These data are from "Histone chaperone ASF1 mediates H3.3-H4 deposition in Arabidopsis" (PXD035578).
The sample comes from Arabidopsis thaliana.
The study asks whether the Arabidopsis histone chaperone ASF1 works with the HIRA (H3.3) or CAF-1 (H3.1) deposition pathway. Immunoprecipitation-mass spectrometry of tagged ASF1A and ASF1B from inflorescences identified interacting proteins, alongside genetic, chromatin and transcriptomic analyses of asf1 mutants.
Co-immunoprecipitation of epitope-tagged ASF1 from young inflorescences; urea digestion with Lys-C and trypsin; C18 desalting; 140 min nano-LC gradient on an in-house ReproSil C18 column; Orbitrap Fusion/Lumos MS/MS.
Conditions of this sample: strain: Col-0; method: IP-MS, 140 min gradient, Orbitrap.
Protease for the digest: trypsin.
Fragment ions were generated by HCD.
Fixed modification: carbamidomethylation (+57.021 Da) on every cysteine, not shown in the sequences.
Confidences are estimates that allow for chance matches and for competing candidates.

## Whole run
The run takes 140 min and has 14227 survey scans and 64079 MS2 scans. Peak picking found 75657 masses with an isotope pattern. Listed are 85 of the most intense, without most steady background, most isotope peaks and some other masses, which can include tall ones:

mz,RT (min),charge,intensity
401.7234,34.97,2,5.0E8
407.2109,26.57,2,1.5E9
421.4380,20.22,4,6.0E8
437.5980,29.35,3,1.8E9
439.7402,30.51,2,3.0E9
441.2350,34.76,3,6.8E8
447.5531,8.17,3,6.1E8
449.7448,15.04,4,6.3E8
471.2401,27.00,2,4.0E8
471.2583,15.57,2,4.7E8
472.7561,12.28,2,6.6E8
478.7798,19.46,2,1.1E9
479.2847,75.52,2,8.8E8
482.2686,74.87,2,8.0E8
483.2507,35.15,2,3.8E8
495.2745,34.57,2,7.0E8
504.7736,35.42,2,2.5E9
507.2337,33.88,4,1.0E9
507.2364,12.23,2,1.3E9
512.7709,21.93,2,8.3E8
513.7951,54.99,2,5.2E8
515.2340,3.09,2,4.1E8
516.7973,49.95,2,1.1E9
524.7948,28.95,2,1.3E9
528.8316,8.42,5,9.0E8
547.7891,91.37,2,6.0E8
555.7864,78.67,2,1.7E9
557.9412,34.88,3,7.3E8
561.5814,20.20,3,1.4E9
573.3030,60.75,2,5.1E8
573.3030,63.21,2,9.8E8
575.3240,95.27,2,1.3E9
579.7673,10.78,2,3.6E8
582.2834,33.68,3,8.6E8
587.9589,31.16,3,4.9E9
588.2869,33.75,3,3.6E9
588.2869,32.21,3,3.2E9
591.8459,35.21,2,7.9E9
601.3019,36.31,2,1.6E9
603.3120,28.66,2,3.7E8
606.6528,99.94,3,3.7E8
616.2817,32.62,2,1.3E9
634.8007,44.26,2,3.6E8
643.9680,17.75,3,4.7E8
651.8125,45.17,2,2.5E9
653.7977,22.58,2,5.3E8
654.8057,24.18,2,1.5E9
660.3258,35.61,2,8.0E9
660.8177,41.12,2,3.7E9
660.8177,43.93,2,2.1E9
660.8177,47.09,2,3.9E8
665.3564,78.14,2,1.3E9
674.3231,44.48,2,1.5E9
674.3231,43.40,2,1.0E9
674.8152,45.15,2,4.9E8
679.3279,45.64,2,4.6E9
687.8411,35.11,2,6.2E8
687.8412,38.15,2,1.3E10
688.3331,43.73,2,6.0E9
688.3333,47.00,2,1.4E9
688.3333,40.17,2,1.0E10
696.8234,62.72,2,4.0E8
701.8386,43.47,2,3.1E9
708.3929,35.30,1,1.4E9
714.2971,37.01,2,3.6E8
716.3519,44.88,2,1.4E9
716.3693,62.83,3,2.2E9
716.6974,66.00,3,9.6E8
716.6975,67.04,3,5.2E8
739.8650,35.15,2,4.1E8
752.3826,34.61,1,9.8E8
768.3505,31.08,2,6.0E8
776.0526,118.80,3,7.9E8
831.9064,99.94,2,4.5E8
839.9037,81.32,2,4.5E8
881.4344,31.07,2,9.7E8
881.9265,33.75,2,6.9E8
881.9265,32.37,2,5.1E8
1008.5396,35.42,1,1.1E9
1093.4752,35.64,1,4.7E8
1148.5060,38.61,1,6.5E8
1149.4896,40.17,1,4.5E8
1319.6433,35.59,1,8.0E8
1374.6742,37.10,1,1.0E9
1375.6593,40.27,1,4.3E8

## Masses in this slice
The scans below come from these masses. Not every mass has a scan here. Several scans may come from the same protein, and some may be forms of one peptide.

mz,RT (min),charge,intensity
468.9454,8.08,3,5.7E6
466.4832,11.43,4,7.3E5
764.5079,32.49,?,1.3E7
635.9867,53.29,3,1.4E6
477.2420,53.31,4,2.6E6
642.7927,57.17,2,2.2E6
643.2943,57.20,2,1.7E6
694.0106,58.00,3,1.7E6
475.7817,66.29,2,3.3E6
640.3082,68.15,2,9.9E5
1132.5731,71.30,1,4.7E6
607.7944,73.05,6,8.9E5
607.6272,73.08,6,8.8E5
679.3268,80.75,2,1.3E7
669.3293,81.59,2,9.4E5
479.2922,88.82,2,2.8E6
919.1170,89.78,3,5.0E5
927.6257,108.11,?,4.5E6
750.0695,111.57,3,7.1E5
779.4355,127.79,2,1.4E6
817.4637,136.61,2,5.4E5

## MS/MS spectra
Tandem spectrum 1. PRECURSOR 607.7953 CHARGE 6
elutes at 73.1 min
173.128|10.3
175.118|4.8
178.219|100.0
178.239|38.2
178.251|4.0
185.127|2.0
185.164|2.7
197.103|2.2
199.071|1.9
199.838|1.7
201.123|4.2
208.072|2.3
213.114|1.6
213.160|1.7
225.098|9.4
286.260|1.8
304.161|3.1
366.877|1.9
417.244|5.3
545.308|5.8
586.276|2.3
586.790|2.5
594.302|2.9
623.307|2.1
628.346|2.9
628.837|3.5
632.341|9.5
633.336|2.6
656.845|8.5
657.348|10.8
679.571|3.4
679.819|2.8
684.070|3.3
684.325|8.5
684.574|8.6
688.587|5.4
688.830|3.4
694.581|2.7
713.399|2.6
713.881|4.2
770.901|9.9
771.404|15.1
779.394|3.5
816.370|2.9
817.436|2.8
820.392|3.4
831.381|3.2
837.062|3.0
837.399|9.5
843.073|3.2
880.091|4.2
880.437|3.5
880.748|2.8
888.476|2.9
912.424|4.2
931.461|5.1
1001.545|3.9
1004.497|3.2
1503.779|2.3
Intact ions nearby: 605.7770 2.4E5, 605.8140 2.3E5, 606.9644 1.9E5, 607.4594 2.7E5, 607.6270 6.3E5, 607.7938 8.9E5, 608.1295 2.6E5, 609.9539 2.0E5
What each peak is:
mz,ion
632.341,y5
225.098,b2
545.308,y4
417.244,y3
175.118,y1
912.424,b16(2+)
779.394,y6
1004.497,y8-H2O
304.161,y2
197.103,a2
Candidate sequences:
- SHSSAGFRPLDFHQQQQRPHFEDQFSQLER as its M+2 isotope, good, 90%
From: GYF domain-containing protein (At1g27430, F4HSW8)

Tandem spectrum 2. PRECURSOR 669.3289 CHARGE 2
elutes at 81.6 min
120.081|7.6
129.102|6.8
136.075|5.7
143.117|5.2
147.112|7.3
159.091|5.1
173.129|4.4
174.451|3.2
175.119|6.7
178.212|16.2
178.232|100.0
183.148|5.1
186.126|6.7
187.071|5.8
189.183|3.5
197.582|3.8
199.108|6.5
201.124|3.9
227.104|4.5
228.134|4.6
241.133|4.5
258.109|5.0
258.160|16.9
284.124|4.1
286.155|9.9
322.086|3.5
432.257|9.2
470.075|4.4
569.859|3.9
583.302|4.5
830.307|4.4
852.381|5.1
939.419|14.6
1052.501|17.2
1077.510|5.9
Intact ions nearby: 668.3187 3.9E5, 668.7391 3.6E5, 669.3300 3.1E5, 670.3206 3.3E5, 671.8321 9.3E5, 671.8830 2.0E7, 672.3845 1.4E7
What each peak is:
mz,ion
1052.501,y10
258.160,a2
939.419,y9
286.155,b2
432.257,y4
175.119,y1
159.091,immonium W
852.381,y8
Candidate sequences:
- WVISSSMDGSLR, good, 90%
From: Putative WD-repeat membrane protein (T1J1.5, Q9ZPH3)

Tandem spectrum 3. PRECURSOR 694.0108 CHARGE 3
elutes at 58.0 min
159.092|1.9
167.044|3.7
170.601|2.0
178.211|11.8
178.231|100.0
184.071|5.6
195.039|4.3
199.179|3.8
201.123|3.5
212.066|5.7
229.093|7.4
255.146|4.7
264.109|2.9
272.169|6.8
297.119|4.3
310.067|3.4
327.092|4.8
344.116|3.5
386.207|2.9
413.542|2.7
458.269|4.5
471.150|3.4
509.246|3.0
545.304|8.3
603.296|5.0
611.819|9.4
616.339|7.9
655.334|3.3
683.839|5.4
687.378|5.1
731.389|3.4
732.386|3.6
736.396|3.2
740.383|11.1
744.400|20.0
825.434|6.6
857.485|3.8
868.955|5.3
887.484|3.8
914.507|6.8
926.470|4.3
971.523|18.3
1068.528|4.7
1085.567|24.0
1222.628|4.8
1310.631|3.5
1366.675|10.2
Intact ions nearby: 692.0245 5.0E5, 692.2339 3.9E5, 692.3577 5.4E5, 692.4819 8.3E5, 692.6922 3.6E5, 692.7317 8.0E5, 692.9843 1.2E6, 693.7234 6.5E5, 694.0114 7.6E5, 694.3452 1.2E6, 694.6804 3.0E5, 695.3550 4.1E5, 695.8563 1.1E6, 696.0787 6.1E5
What each peak is:
mz,ion
1085.567,y12
744.400,y8
971.523,y11
740.383,y16(2+)
1366.675,y15
611.819,y13(2+)
545.304,y5
616.339,y6
229.093,b2
272.169,y2
914.507,y10
825.434,y18(2+)
212.066,b2-NH3
683.839,y15(2+)
868.955,y19(2+)
687.378,y7
603.296,y13-NH3(2+)
327.092,b3-NH3
1222.628,y13
1068.528,y12-NH3
255.146,y2-NH3
458.269,y4
926.470,y20(2+)
857.485,y9
344.116,b3
731.389,y16-H2O(2+)
471.150,b5-NH3
655.334,y14(2+)
Candidate sequences:
- NNDSGLLGSHNGGLGAASSVPR, firm, 99%
From: GYF domain-containing protein (At1g27430, F4HSW8)

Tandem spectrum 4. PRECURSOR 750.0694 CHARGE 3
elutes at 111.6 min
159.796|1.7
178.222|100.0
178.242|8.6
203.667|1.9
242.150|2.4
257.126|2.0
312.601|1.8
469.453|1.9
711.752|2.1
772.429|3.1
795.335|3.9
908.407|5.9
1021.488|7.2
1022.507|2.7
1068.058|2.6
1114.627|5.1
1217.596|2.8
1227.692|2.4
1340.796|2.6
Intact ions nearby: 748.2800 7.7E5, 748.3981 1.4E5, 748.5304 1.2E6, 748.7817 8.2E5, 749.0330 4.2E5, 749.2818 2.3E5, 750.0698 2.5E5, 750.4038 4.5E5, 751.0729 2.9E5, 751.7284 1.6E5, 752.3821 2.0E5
What each peak is:
mz,ion
1021.488,b9
908.407,b8
1114.627,y9
772.429,y6
1217.596,b11-H2O
1340.796,y11
1068.058,y18(2+)
1227.692,y10
Candidate sequences:
- IGDQDLEHLITLQLQQQQK, good, 90%
From: GYF domain-containing protein (At1g27430, F4HSW8)

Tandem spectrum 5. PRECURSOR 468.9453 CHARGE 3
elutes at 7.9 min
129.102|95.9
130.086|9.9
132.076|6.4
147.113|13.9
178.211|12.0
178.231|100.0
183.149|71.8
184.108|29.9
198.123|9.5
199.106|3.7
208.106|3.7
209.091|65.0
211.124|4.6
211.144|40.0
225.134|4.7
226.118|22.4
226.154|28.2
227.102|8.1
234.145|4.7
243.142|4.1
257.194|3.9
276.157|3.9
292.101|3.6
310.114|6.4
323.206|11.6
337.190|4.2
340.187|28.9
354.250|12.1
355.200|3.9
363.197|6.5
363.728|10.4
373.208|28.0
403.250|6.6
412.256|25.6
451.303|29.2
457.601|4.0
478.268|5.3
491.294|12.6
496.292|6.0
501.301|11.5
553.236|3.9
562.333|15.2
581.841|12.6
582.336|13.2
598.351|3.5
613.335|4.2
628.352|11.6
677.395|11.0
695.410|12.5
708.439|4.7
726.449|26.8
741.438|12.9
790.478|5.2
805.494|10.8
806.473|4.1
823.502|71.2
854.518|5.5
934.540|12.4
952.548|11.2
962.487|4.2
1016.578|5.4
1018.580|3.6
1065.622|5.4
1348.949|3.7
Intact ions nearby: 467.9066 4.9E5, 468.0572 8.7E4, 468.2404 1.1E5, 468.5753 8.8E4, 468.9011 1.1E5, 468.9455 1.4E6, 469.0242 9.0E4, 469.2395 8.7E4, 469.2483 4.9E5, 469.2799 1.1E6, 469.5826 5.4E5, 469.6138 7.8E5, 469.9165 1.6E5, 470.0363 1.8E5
What each peak is:
mz,ion
129.102,y1-H2O
823.502,y7
451.303,internal PPKK
340.187,b6(2+)
373.208,y3
726.449,y6
412.256,y7(2+)
226.118,b2-NH3
147.113,y1
582.336,b5
581.841,y10(2+)
934.540,y8-H2O
354.250,internal PKK
323.206,internal PPK
501.301,y4
952.548,y8
677.395,internal PPKKPE
805.494,y7-H2O
363.728,y6(2+)
130.086,y1-NH3
403.250,y7-H2O(2+)
1065.622,y9
708.439,y6-H2O
225.134,b2-H2O
806.473,y7-NH3
243.142,b2
355.200,y3-H2O
276.157,y2
Candidate sequences:
- NKPIEPPKKPEK, firm, 99%
From: Putative WD-repeat membrane protein (T1J1.5, Q9ZPH3)

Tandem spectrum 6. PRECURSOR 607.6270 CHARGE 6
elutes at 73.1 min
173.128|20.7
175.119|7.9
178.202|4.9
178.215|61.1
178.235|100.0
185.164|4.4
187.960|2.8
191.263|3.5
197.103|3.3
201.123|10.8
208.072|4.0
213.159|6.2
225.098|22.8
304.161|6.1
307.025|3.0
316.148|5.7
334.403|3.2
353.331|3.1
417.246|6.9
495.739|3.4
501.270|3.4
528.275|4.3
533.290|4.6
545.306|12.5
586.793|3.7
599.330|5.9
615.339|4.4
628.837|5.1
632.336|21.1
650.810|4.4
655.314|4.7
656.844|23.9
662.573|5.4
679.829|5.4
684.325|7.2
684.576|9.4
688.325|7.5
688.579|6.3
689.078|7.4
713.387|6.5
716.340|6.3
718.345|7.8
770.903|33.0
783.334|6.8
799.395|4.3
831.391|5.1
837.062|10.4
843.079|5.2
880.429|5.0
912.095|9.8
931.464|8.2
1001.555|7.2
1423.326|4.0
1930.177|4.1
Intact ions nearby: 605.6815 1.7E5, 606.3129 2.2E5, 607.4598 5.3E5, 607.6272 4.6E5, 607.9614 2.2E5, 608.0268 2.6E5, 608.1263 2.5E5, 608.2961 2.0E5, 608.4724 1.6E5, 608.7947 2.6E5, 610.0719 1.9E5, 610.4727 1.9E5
What each peak is:
mz,ion
225.098,b2
632.336,y5
545.306,y4
175.119,y1
718.345,y11(2+)
417.246,y3
304.161,y2
528.275,y4-NH3
197.103,a2
Candidate sequences:
- SHSSAGFRPLDFHQQQQRPHFEDQFSQLER as its M+1 isotope, tentative, 60%
From: GYF domain-containing protein (At1g27430, F4HSW8), if the peptide is right

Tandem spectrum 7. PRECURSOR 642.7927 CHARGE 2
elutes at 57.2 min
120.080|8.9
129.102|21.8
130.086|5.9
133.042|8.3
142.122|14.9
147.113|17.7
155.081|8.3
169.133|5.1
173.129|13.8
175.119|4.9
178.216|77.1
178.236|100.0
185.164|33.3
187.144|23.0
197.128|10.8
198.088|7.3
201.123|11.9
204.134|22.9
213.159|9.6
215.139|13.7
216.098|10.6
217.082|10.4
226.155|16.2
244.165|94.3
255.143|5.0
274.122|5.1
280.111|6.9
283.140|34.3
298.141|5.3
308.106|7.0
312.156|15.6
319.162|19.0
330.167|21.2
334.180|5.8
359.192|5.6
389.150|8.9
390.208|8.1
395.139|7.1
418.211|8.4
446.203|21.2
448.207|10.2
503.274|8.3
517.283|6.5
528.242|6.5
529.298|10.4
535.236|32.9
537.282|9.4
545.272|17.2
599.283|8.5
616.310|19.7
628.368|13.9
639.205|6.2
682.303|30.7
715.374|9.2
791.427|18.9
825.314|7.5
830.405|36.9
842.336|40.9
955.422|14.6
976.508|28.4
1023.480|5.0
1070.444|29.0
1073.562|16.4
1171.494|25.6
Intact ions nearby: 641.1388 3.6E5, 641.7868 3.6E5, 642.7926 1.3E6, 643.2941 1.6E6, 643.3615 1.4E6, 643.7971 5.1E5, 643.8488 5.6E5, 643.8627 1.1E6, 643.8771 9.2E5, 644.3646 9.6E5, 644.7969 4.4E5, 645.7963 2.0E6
What each peak is:
mz,ion
842.336,y7
535.236,y5
682.303,y6
1070.444,y9
1171.494,y10
187.144,a2
204.134,y2
129.102,y1-H2O
330.167,b3
319.162,y3
147.113,y1
312.156,b3-H2O
955.422,y8
215.139,b2
197.128,b2-H2O
448.207,y4
120.080,immonium F
389.150,internal DLC
133.042,immonium C(cam)
825.314,y7-NH3
395.139,internal CFS
130.086,y1-NH3
Candidate sequences:
- ITDLCFSEDGK, firm, 99%
From: Putative WD-repeat membrane protein (T1J1.5, Q9ZPH3)

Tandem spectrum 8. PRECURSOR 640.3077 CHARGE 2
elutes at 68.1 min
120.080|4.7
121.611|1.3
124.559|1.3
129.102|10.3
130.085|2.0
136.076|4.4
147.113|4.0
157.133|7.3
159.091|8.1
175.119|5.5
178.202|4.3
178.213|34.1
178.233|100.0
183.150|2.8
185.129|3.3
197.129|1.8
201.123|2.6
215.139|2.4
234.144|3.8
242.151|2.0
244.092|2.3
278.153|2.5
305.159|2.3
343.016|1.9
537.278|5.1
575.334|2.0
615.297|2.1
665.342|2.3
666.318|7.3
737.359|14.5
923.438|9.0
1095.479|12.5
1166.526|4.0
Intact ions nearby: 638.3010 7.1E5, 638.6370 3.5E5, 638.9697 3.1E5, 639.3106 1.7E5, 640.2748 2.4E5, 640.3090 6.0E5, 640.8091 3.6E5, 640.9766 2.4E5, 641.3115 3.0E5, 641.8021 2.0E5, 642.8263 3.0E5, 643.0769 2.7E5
What each peak is:
mz,ion
737.359,y6
1095.479,y9
923.438,y7
159.091,immonium W
666.318,y5
157.133,a2
175.119,y1
537.278,y4
120.080,immonium F
1166.526,y10
185.129,b2
305.159,y2-NH3
244.092,internal AGD
242.151,b3
Candidate sequences:
- LAGDWAESQFR, firm, 99%
From: GYF domain-containing protein (At1g27430, F4HSW8)

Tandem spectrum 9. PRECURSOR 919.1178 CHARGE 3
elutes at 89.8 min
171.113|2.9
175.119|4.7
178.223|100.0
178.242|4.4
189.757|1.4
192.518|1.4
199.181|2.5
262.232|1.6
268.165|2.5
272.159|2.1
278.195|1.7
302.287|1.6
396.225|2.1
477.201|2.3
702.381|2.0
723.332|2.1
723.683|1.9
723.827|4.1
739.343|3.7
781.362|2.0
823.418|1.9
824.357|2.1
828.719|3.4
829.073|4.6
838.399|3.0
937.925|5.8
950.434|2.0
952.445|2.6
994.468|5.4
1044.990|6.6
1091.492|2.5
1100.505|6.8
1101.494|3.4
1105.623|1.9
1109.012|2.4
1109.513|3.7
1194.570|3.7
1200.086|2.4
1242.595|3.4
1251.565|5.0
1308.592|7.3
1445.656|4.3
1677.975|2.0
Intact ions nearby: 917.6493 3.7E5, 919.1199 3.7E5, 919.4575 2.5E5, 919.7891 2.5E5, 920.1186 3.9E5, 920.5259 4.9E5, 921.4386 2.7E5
What each peak is:
mz,ion
1308.592,y13
1100.505,y22-NH3(2+)
1044.990,y21(2+)
937.925,y19(2+)
994.468,y20(2+)
1251.565,y12
175.119,y1
1445.656,y14
1194.570,y11
739.343,y7
1109.513,y22(2+) 13C
1242.595,y25(2+)
838.399,y8
171.113,b2
952.445,y9
268.165,internal PGI
1109.012,y22(2+)
477.201,y4-NH3
723.332,y14(2+)
272.159,b3
824.357,y16(2+)
396.225,internal PGIQ
Candidate sequences:
- GLTPGIQTLGGLSDHGGNQNVSSAFGDR, firm, 99%
From: GYF domain-containing protein (At1g27430, F4HSW8)

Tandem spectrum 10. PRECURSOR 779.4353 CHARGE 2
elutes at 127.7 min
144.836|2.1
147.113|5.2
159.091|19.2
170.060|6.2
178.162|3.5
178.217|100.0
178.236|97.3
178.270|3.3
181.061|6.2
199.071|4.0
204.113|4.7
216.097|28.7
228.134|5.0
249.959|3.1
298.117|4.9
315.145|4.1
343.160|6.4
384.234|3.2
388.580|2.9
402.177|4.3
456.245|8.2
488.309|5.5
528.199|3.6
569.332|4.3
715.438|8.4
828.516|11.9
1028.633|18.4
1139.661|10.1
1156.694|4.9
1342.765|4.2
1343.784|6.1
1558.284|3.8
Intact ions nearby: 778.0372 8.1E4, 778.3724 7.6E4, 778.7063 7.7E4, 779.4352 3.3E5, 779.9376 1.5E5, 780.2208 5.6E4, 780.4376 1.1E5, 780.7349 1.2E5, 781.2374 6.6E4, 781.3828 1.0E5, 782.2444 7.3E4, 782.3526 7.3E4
What each peak is:
mz,ion
216.097,b2
159.091,immonium W
1028.633,y9
828.516,y7
1139.661,y10-NH3
715.438,y6
456.245,internal INLD
343.160,internal NLD
488.309,y4
147.113,y1
1156.694,y10
402.177,b3
1342.765,y11
199.071,b2-NH3
Candidate sequences:
- SQWQSLINLDIIK, firm, 99%
From: Putative WD-repeat membrane protein (T1J1.5, Q9ZPH3)

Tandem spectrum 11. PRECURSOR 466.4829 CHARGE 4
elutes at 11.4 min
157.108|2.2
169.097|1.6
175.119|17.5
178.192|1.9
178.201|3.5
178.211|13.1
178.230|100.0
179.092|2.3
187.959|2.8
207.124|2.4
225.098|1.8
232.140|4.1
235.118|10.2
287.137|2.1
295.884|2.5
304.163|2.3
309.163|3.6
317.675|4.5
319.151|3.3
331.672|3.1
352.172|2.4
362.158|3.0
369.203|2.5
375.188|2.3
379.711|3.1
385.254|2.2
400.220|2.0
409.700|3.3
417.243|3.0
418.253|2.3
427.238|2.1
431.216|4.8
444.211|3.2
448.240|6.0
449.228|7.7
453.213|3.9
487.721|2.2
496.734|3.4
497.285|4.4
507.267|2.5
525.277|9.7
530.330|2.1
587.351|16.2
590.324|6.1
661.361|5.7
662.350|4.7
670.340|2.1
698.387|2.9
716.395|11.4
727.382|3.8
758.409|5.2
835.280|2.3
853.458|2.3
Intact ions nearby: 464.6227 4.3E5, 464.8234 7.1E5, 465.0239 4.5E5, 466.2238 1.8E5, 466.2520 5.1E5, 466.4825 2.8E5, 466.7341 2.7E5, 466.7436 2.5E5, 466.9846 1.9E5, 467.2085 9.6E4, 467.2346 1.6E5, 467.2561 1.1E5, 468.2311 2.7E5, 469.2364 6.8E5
What each peak is:
mz,ion
175.119,y1
587.351,y5
716.395,y6
525.277,b5
497.285,a5
453.213,b9-H2O(2+)
496.734,b10-H2O(2+)
409.700,b8-H2O(2+)
331.672,b6(2+)
417.243,y3
698.387,y6-H2O
507.267,b5-H2O
304.163,y2
375.188,b7(2+)
853.458,y7
157.108,y1-H2O
530.330,y4
287.137,y2-NH3
400.220,y3-NH3
Candidate sequences:
- RPPSSHSSSSHEGLIER, tentative, 50%
- RPPSSHSSSSHEGLLER, tentative, 50%
From: GYF domain-containing protein (At1g27430, F4HSW8)

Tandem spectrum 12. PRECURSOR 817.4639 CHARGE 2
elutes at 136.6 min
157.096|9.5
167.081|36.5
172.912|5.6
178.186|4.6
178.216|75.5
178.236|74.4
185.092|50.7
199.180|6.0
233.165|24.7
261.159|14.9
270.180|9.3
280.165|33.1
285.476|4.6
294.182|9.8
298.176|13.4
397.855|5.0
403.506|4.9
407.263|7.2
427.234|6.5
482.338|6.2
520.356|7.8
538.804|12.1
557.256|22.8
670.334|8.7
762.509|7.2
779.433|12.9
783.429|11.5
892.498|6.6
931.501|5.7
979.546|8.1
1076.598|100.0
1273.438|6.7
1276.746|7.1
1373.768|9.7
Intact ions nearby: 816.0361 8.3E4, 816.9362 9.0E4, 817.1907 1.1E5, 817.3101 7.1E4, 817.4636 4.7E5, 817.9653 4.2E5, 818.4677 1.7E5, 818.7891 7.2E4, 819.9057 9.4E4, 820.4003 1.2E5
What each peak is:
mz,ion
1076.598,y10
280.165,internal LPS-H2O
233.165,a2
557.256,internal PSLSGD
261.159,b2
298.176,internal LPS
779.433,y7
538.804,y10(2+)
294.182,y2
1373.768,y13
979.546,y9
520.356,y4
407.263,y3
427.234,b4-H2O
Candidate sequences:
- FLPSIPSLSGDILFK, firm, 99%
From: Putative WD-repeat membrane protein (T1J1.5, Q9ZPH3)

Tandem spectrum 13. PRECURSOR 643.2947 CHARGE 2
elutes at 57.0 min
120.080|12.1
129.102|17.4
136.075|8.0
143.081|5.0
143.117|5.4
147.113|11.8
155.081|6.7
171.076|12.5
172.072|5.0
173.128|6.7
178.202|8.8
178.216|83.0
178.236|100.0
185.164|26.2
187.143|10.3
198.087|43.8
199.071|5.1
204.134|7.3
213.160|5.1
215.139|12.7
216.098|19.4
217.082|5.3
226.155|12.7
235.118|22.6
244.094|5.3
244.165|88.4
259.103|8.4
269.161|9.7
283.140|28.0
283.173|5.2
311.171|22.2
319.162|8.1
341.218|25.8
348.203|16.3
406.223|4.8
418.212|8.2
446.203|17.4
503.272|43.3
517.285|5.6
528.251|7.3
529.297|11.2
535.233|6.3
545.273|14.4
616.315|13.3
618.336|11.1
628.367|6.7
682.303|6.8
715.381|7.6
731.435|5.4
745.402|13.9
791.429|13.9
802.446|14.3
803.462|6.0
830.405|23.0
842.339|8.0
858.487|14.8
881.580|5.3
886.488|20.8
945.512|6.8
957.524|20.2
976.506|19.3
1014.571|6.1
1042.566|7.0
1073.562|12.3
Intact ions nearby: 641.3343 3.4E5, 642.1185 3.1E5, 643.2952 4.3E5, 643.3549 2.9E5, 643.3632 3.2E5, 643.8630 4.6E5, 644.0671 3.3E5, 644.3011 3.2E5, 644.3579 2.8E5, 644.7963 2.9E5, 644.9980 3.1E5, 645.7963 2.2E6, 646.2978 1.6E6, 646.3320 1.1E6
What each peak is:
mz,ion
129.102,y1-H2O
215.139,b2
120.080,immonium F
147.113,y1
187.143,a2
319.162,y3
842.339,y7
204.134,y2
682.303,y6
535.233,y5
Candidate sequences:
- ITDLCFSEDGK as its M+1 isotope, good, 90%
From: Putative WD-repeat membrane protein (T1J1.5, Q9ZPH3)

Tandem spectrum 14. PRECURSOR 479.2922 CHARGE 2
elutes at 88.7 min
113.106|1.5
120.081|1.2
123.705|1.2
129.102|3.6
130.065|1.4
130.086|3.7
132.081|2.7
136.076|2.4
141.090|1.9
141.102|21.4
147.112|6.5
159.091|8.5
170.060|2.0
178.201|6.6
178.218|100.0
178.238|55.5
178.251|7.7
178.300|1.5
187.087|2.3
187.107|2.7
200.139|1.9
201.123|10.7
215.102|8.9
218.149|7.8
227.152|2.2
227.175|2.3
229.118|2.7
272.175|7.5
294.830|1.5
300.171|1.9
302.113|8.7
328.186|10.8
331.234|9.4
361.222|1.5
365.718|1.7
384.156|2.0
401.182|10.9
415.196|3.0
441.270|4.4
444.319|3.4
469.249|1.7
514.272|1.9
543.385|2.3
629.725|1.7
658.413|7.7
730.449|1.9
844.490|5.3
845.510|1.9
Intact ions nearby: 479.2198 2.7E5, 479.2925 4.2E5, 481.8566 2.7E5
What each peak is:
mz,ion
401.182,internal WDV
328.186,internal DVI
201.123,y2-NH3
331.234,y3
159.091,immonium W
218.149,y2
658.413,y6
272.175,a2
147.112,y1
844.490,y7
441.270,internal DVIL
130.086,y1-NH3
129.102,y1-H2O
444.319,y4
415.196,b3
543.385,y5
200.139,y2-H2O
300.171,b2
Candidate sequences:
- IWDVILAK, firm, 99%
From: Putative WD-repeat membrane protein (T1J1.5, Q9ZPH3)

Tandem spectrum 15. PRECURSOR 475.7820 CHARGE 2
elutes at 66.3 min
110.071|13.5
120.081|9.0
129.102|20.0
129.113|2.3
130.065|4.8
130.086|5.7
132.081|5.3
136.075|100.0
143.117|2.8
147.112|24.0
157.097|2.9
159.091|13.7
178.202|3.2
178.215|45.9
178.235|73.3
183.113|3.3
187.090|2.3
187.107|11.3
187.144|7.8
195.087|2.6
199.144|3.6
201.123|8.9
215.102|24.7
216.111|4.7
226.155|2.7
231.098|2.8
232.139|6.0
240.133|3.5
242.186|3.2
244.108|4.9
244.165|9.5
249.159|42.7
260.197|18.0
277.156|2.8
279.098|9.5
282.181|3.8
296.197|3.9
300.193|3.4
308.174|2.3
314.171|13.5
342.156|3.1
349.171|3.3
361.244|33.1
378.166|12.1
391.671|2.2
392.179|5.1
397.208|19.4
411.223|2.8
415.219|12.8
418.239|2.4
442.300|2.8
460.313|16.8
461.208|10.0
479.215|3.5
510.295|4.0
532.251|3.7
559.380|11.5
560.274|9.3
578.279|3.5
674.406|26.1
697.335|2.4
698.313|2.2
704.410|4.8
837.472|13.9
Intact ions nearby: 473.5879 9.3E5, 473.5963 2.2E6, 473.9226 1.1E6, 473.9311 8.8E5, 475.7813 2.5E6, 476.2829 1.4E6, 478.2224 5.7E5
What each peak is:
mz,ion
136.075,immonium Y
249.159,a2
361.244,y3
674.406,y6
215.102,internal DV
147.112,y1
129.102,y1-H2O
260.197,y2
460.313,y4
837.472,y7
314.171,internal DVV
415.219,internal DVVT
378.166,internal YDV
559.380,y5
187.107,internal DV-CO
279.098,internal YD
201.123,internal VT
130.086,y1-NH3
392.179,b3
282.181,internal VVT-H2O
199.144,internal VV
300.193,internal VVT
183.113,internal VT-H2O
242.186,y2-H2O
442.300,y4-H2O
277.156,b2
Candidate sequences:
- LYDVVTLK, firm, 99%
From: Putative WD-repeat membrane protein (T1J1.5, Q9ZPH3)

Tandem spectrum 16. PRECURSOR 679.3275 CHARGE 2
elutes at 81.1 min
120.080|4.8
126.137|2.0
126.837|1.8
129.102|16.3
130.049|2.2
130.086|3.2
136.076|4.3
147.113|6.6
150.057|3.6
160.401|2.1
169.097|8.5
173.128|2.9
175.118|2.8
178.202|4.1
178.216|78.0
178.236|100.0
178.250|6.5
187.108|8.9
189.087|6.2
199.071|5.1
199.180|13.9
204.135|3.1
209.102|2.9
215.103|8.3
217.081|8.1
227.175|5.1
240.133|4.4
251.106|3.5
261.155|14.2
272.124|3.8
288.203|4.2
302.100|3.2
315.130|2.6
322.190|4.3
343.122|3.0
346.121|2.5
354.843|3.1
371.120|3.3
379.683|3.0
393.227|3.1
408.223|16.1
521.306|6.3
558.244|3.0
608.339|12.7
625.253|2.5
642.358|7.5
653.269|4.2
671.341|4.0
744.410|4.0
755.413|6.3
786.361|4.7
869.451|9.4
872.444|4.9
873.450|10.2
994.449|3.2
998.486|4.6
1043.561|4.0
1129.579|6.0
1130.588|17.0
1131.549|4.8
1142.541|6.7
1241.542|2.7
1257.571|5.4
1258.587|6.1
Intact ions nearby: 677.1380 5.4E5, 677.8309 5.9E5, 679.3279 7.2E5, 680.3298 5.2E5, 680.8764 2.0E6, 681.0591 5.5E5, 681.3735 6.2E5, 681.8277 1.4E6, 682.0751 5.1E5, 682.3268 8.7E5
What each peak is: none made
Candidate sequences: unidentified
Several fragments fit a peptide of similar m/z: VDGSENFSLFGGK (2+, m/z 678.83): y1 147.113, y2 204.135, b2 215.103, y3 261.155, b3 272.124, y4 408.223, y5 521.306, y6 608.339, y7 755.413, y8 869.451, y11 1142.541, y12 1257.571

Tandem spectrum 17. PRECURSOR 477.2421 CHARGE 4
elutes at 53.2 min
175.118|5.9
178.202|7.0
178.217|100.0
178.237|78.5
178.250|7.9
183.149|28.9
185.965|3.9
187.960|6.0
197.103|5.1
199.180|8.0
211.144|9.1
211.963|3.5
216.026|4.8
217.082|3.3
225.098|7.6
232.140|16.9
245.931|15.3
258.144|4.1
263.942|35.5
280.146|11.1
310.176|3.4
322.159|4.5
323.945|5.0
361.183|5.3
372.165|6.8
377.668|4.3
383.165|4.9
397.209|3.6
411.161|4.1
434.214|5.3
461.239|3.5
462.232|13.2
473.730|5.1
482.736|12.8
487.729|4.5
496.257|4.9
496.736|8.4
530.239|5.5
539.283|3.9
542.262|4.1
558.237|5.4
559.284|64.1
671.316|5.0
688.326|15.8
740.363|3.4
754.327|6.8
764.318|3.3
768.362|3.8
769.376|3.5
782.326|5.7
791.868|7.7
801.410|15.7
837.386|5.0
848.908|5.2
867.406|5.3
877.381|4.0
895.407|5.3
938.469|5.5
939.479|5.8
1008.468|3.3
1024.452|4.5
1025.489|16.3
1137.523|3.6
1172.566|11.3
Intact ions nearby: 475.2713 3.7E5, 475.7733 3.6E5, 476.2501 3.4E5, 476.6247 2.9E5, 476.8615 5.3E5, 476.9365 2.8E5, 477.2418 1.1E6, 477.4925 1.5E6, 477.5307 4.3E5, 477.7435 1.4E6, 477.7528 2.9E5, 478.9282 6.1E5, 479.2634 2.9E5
What each peak is:
mz,ion
559.284,y5
183.149,a2
232.140,y2
688.326,y6
801.410,y7
462.232,y4
1172.566,y10
280.146,y5(2+)
211.144,b2
791.868,y14(2+)
372.165,internal SHF
175.118,y1
939.479,y8 13C
938.469,y8
361.183,y3
411.161,internal GESH
542.262,y5-NH3
397.209,internal PLGE
1008.468,y9-NH3
Candidate sequences:
- IPLGESHFSHLEPTEGR, firm, 99%
From: GYF domain-containing protein (At1g27430, F4HSW8)

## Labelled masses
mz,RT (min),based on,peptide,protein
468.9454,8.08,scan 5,NKPIEPPKKPEK,T1J1.5
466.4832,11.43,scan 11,RPPSSHSSSSHEGLIER (I or L uncertain),GYF domain-containing protein (F4HSW8)
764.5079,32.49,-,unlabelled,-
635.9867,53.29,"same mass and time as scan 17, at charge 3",IPLGESHFSHLEPTEGR,GYF domain-containing protein (F4HSW8)
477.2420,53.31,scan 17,IPLGESHFSHLEPTEGR,GYF domain-containing protein (F4HSW8)
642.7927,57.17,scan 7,ITDLCFSEDGK,T1J1.5
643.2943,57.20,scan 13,ITDLCFSEDGK as its M+1 isotope,T1J1.5
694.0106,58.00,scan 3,NNDSGLLGSHNGGLGAASSVPR,GYF domain-containing protein (F4HSW8)
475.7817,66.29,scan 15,LYDVVTLK,T1J1.5
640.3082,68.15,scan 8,LAGDWAESQFR,GYF domain-containing protein (F4HSW8)
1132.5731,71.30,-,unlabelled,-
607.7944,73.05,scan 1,SHSSAGFRPLDFHQQQQRPHFEDQFSQLER as its M+2 isotope,GYF domain-containing protein (F4HSW8)
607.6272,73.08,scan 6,SHSSAGFRPLDFHQQQQRPHFEDQFSQLER as its M+1 isotope (uncertain),"GYF domain-containing protein (F4HSW8), if the peptide is right"
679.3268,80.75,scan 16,unlabelled,-
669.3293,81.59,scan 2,WVISSSMDGSLR,T1J1.5
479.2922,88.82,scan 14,IWDVILAK,T1J1.5
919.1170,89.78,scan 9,GLTPGIQTLGGLSDHGGNQNVSSAFGDR,GYF domain-containing protein (F4HSW8)
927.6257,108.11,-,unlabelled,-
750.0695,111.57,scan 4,IGDQDLEHLITLQLQQQQK,GYF domain-containing protein (F4HSW8)
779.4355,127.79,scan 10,SQWQSLINLDIIK,T1J1.5
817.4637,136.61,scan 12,FLPSIPSLSGDILFK,T1J1.5

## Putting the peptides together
- Scans 1, 3, 4, 8, 9, 11 and 17: 7 peptides of GYF domain-containing protein (At1g27430, F4HSW8). These scans cover residues 383-404, 775-793, 1003-1032, 1101-1117, 1125-1135, 1205-1232 and 1373-1389 of its 1492 residues. Scan 6 may belong here too.
- Scans 2, 5, 7, 10, 12, 13, 14 and 15: 7 peptides of Putative WD-repeat membrane protein (T1J1.5, Q9ZPH3). These scans cover residues 562-569, 581-611, 723-735, 738-749 and 753-767 of its 931 residues.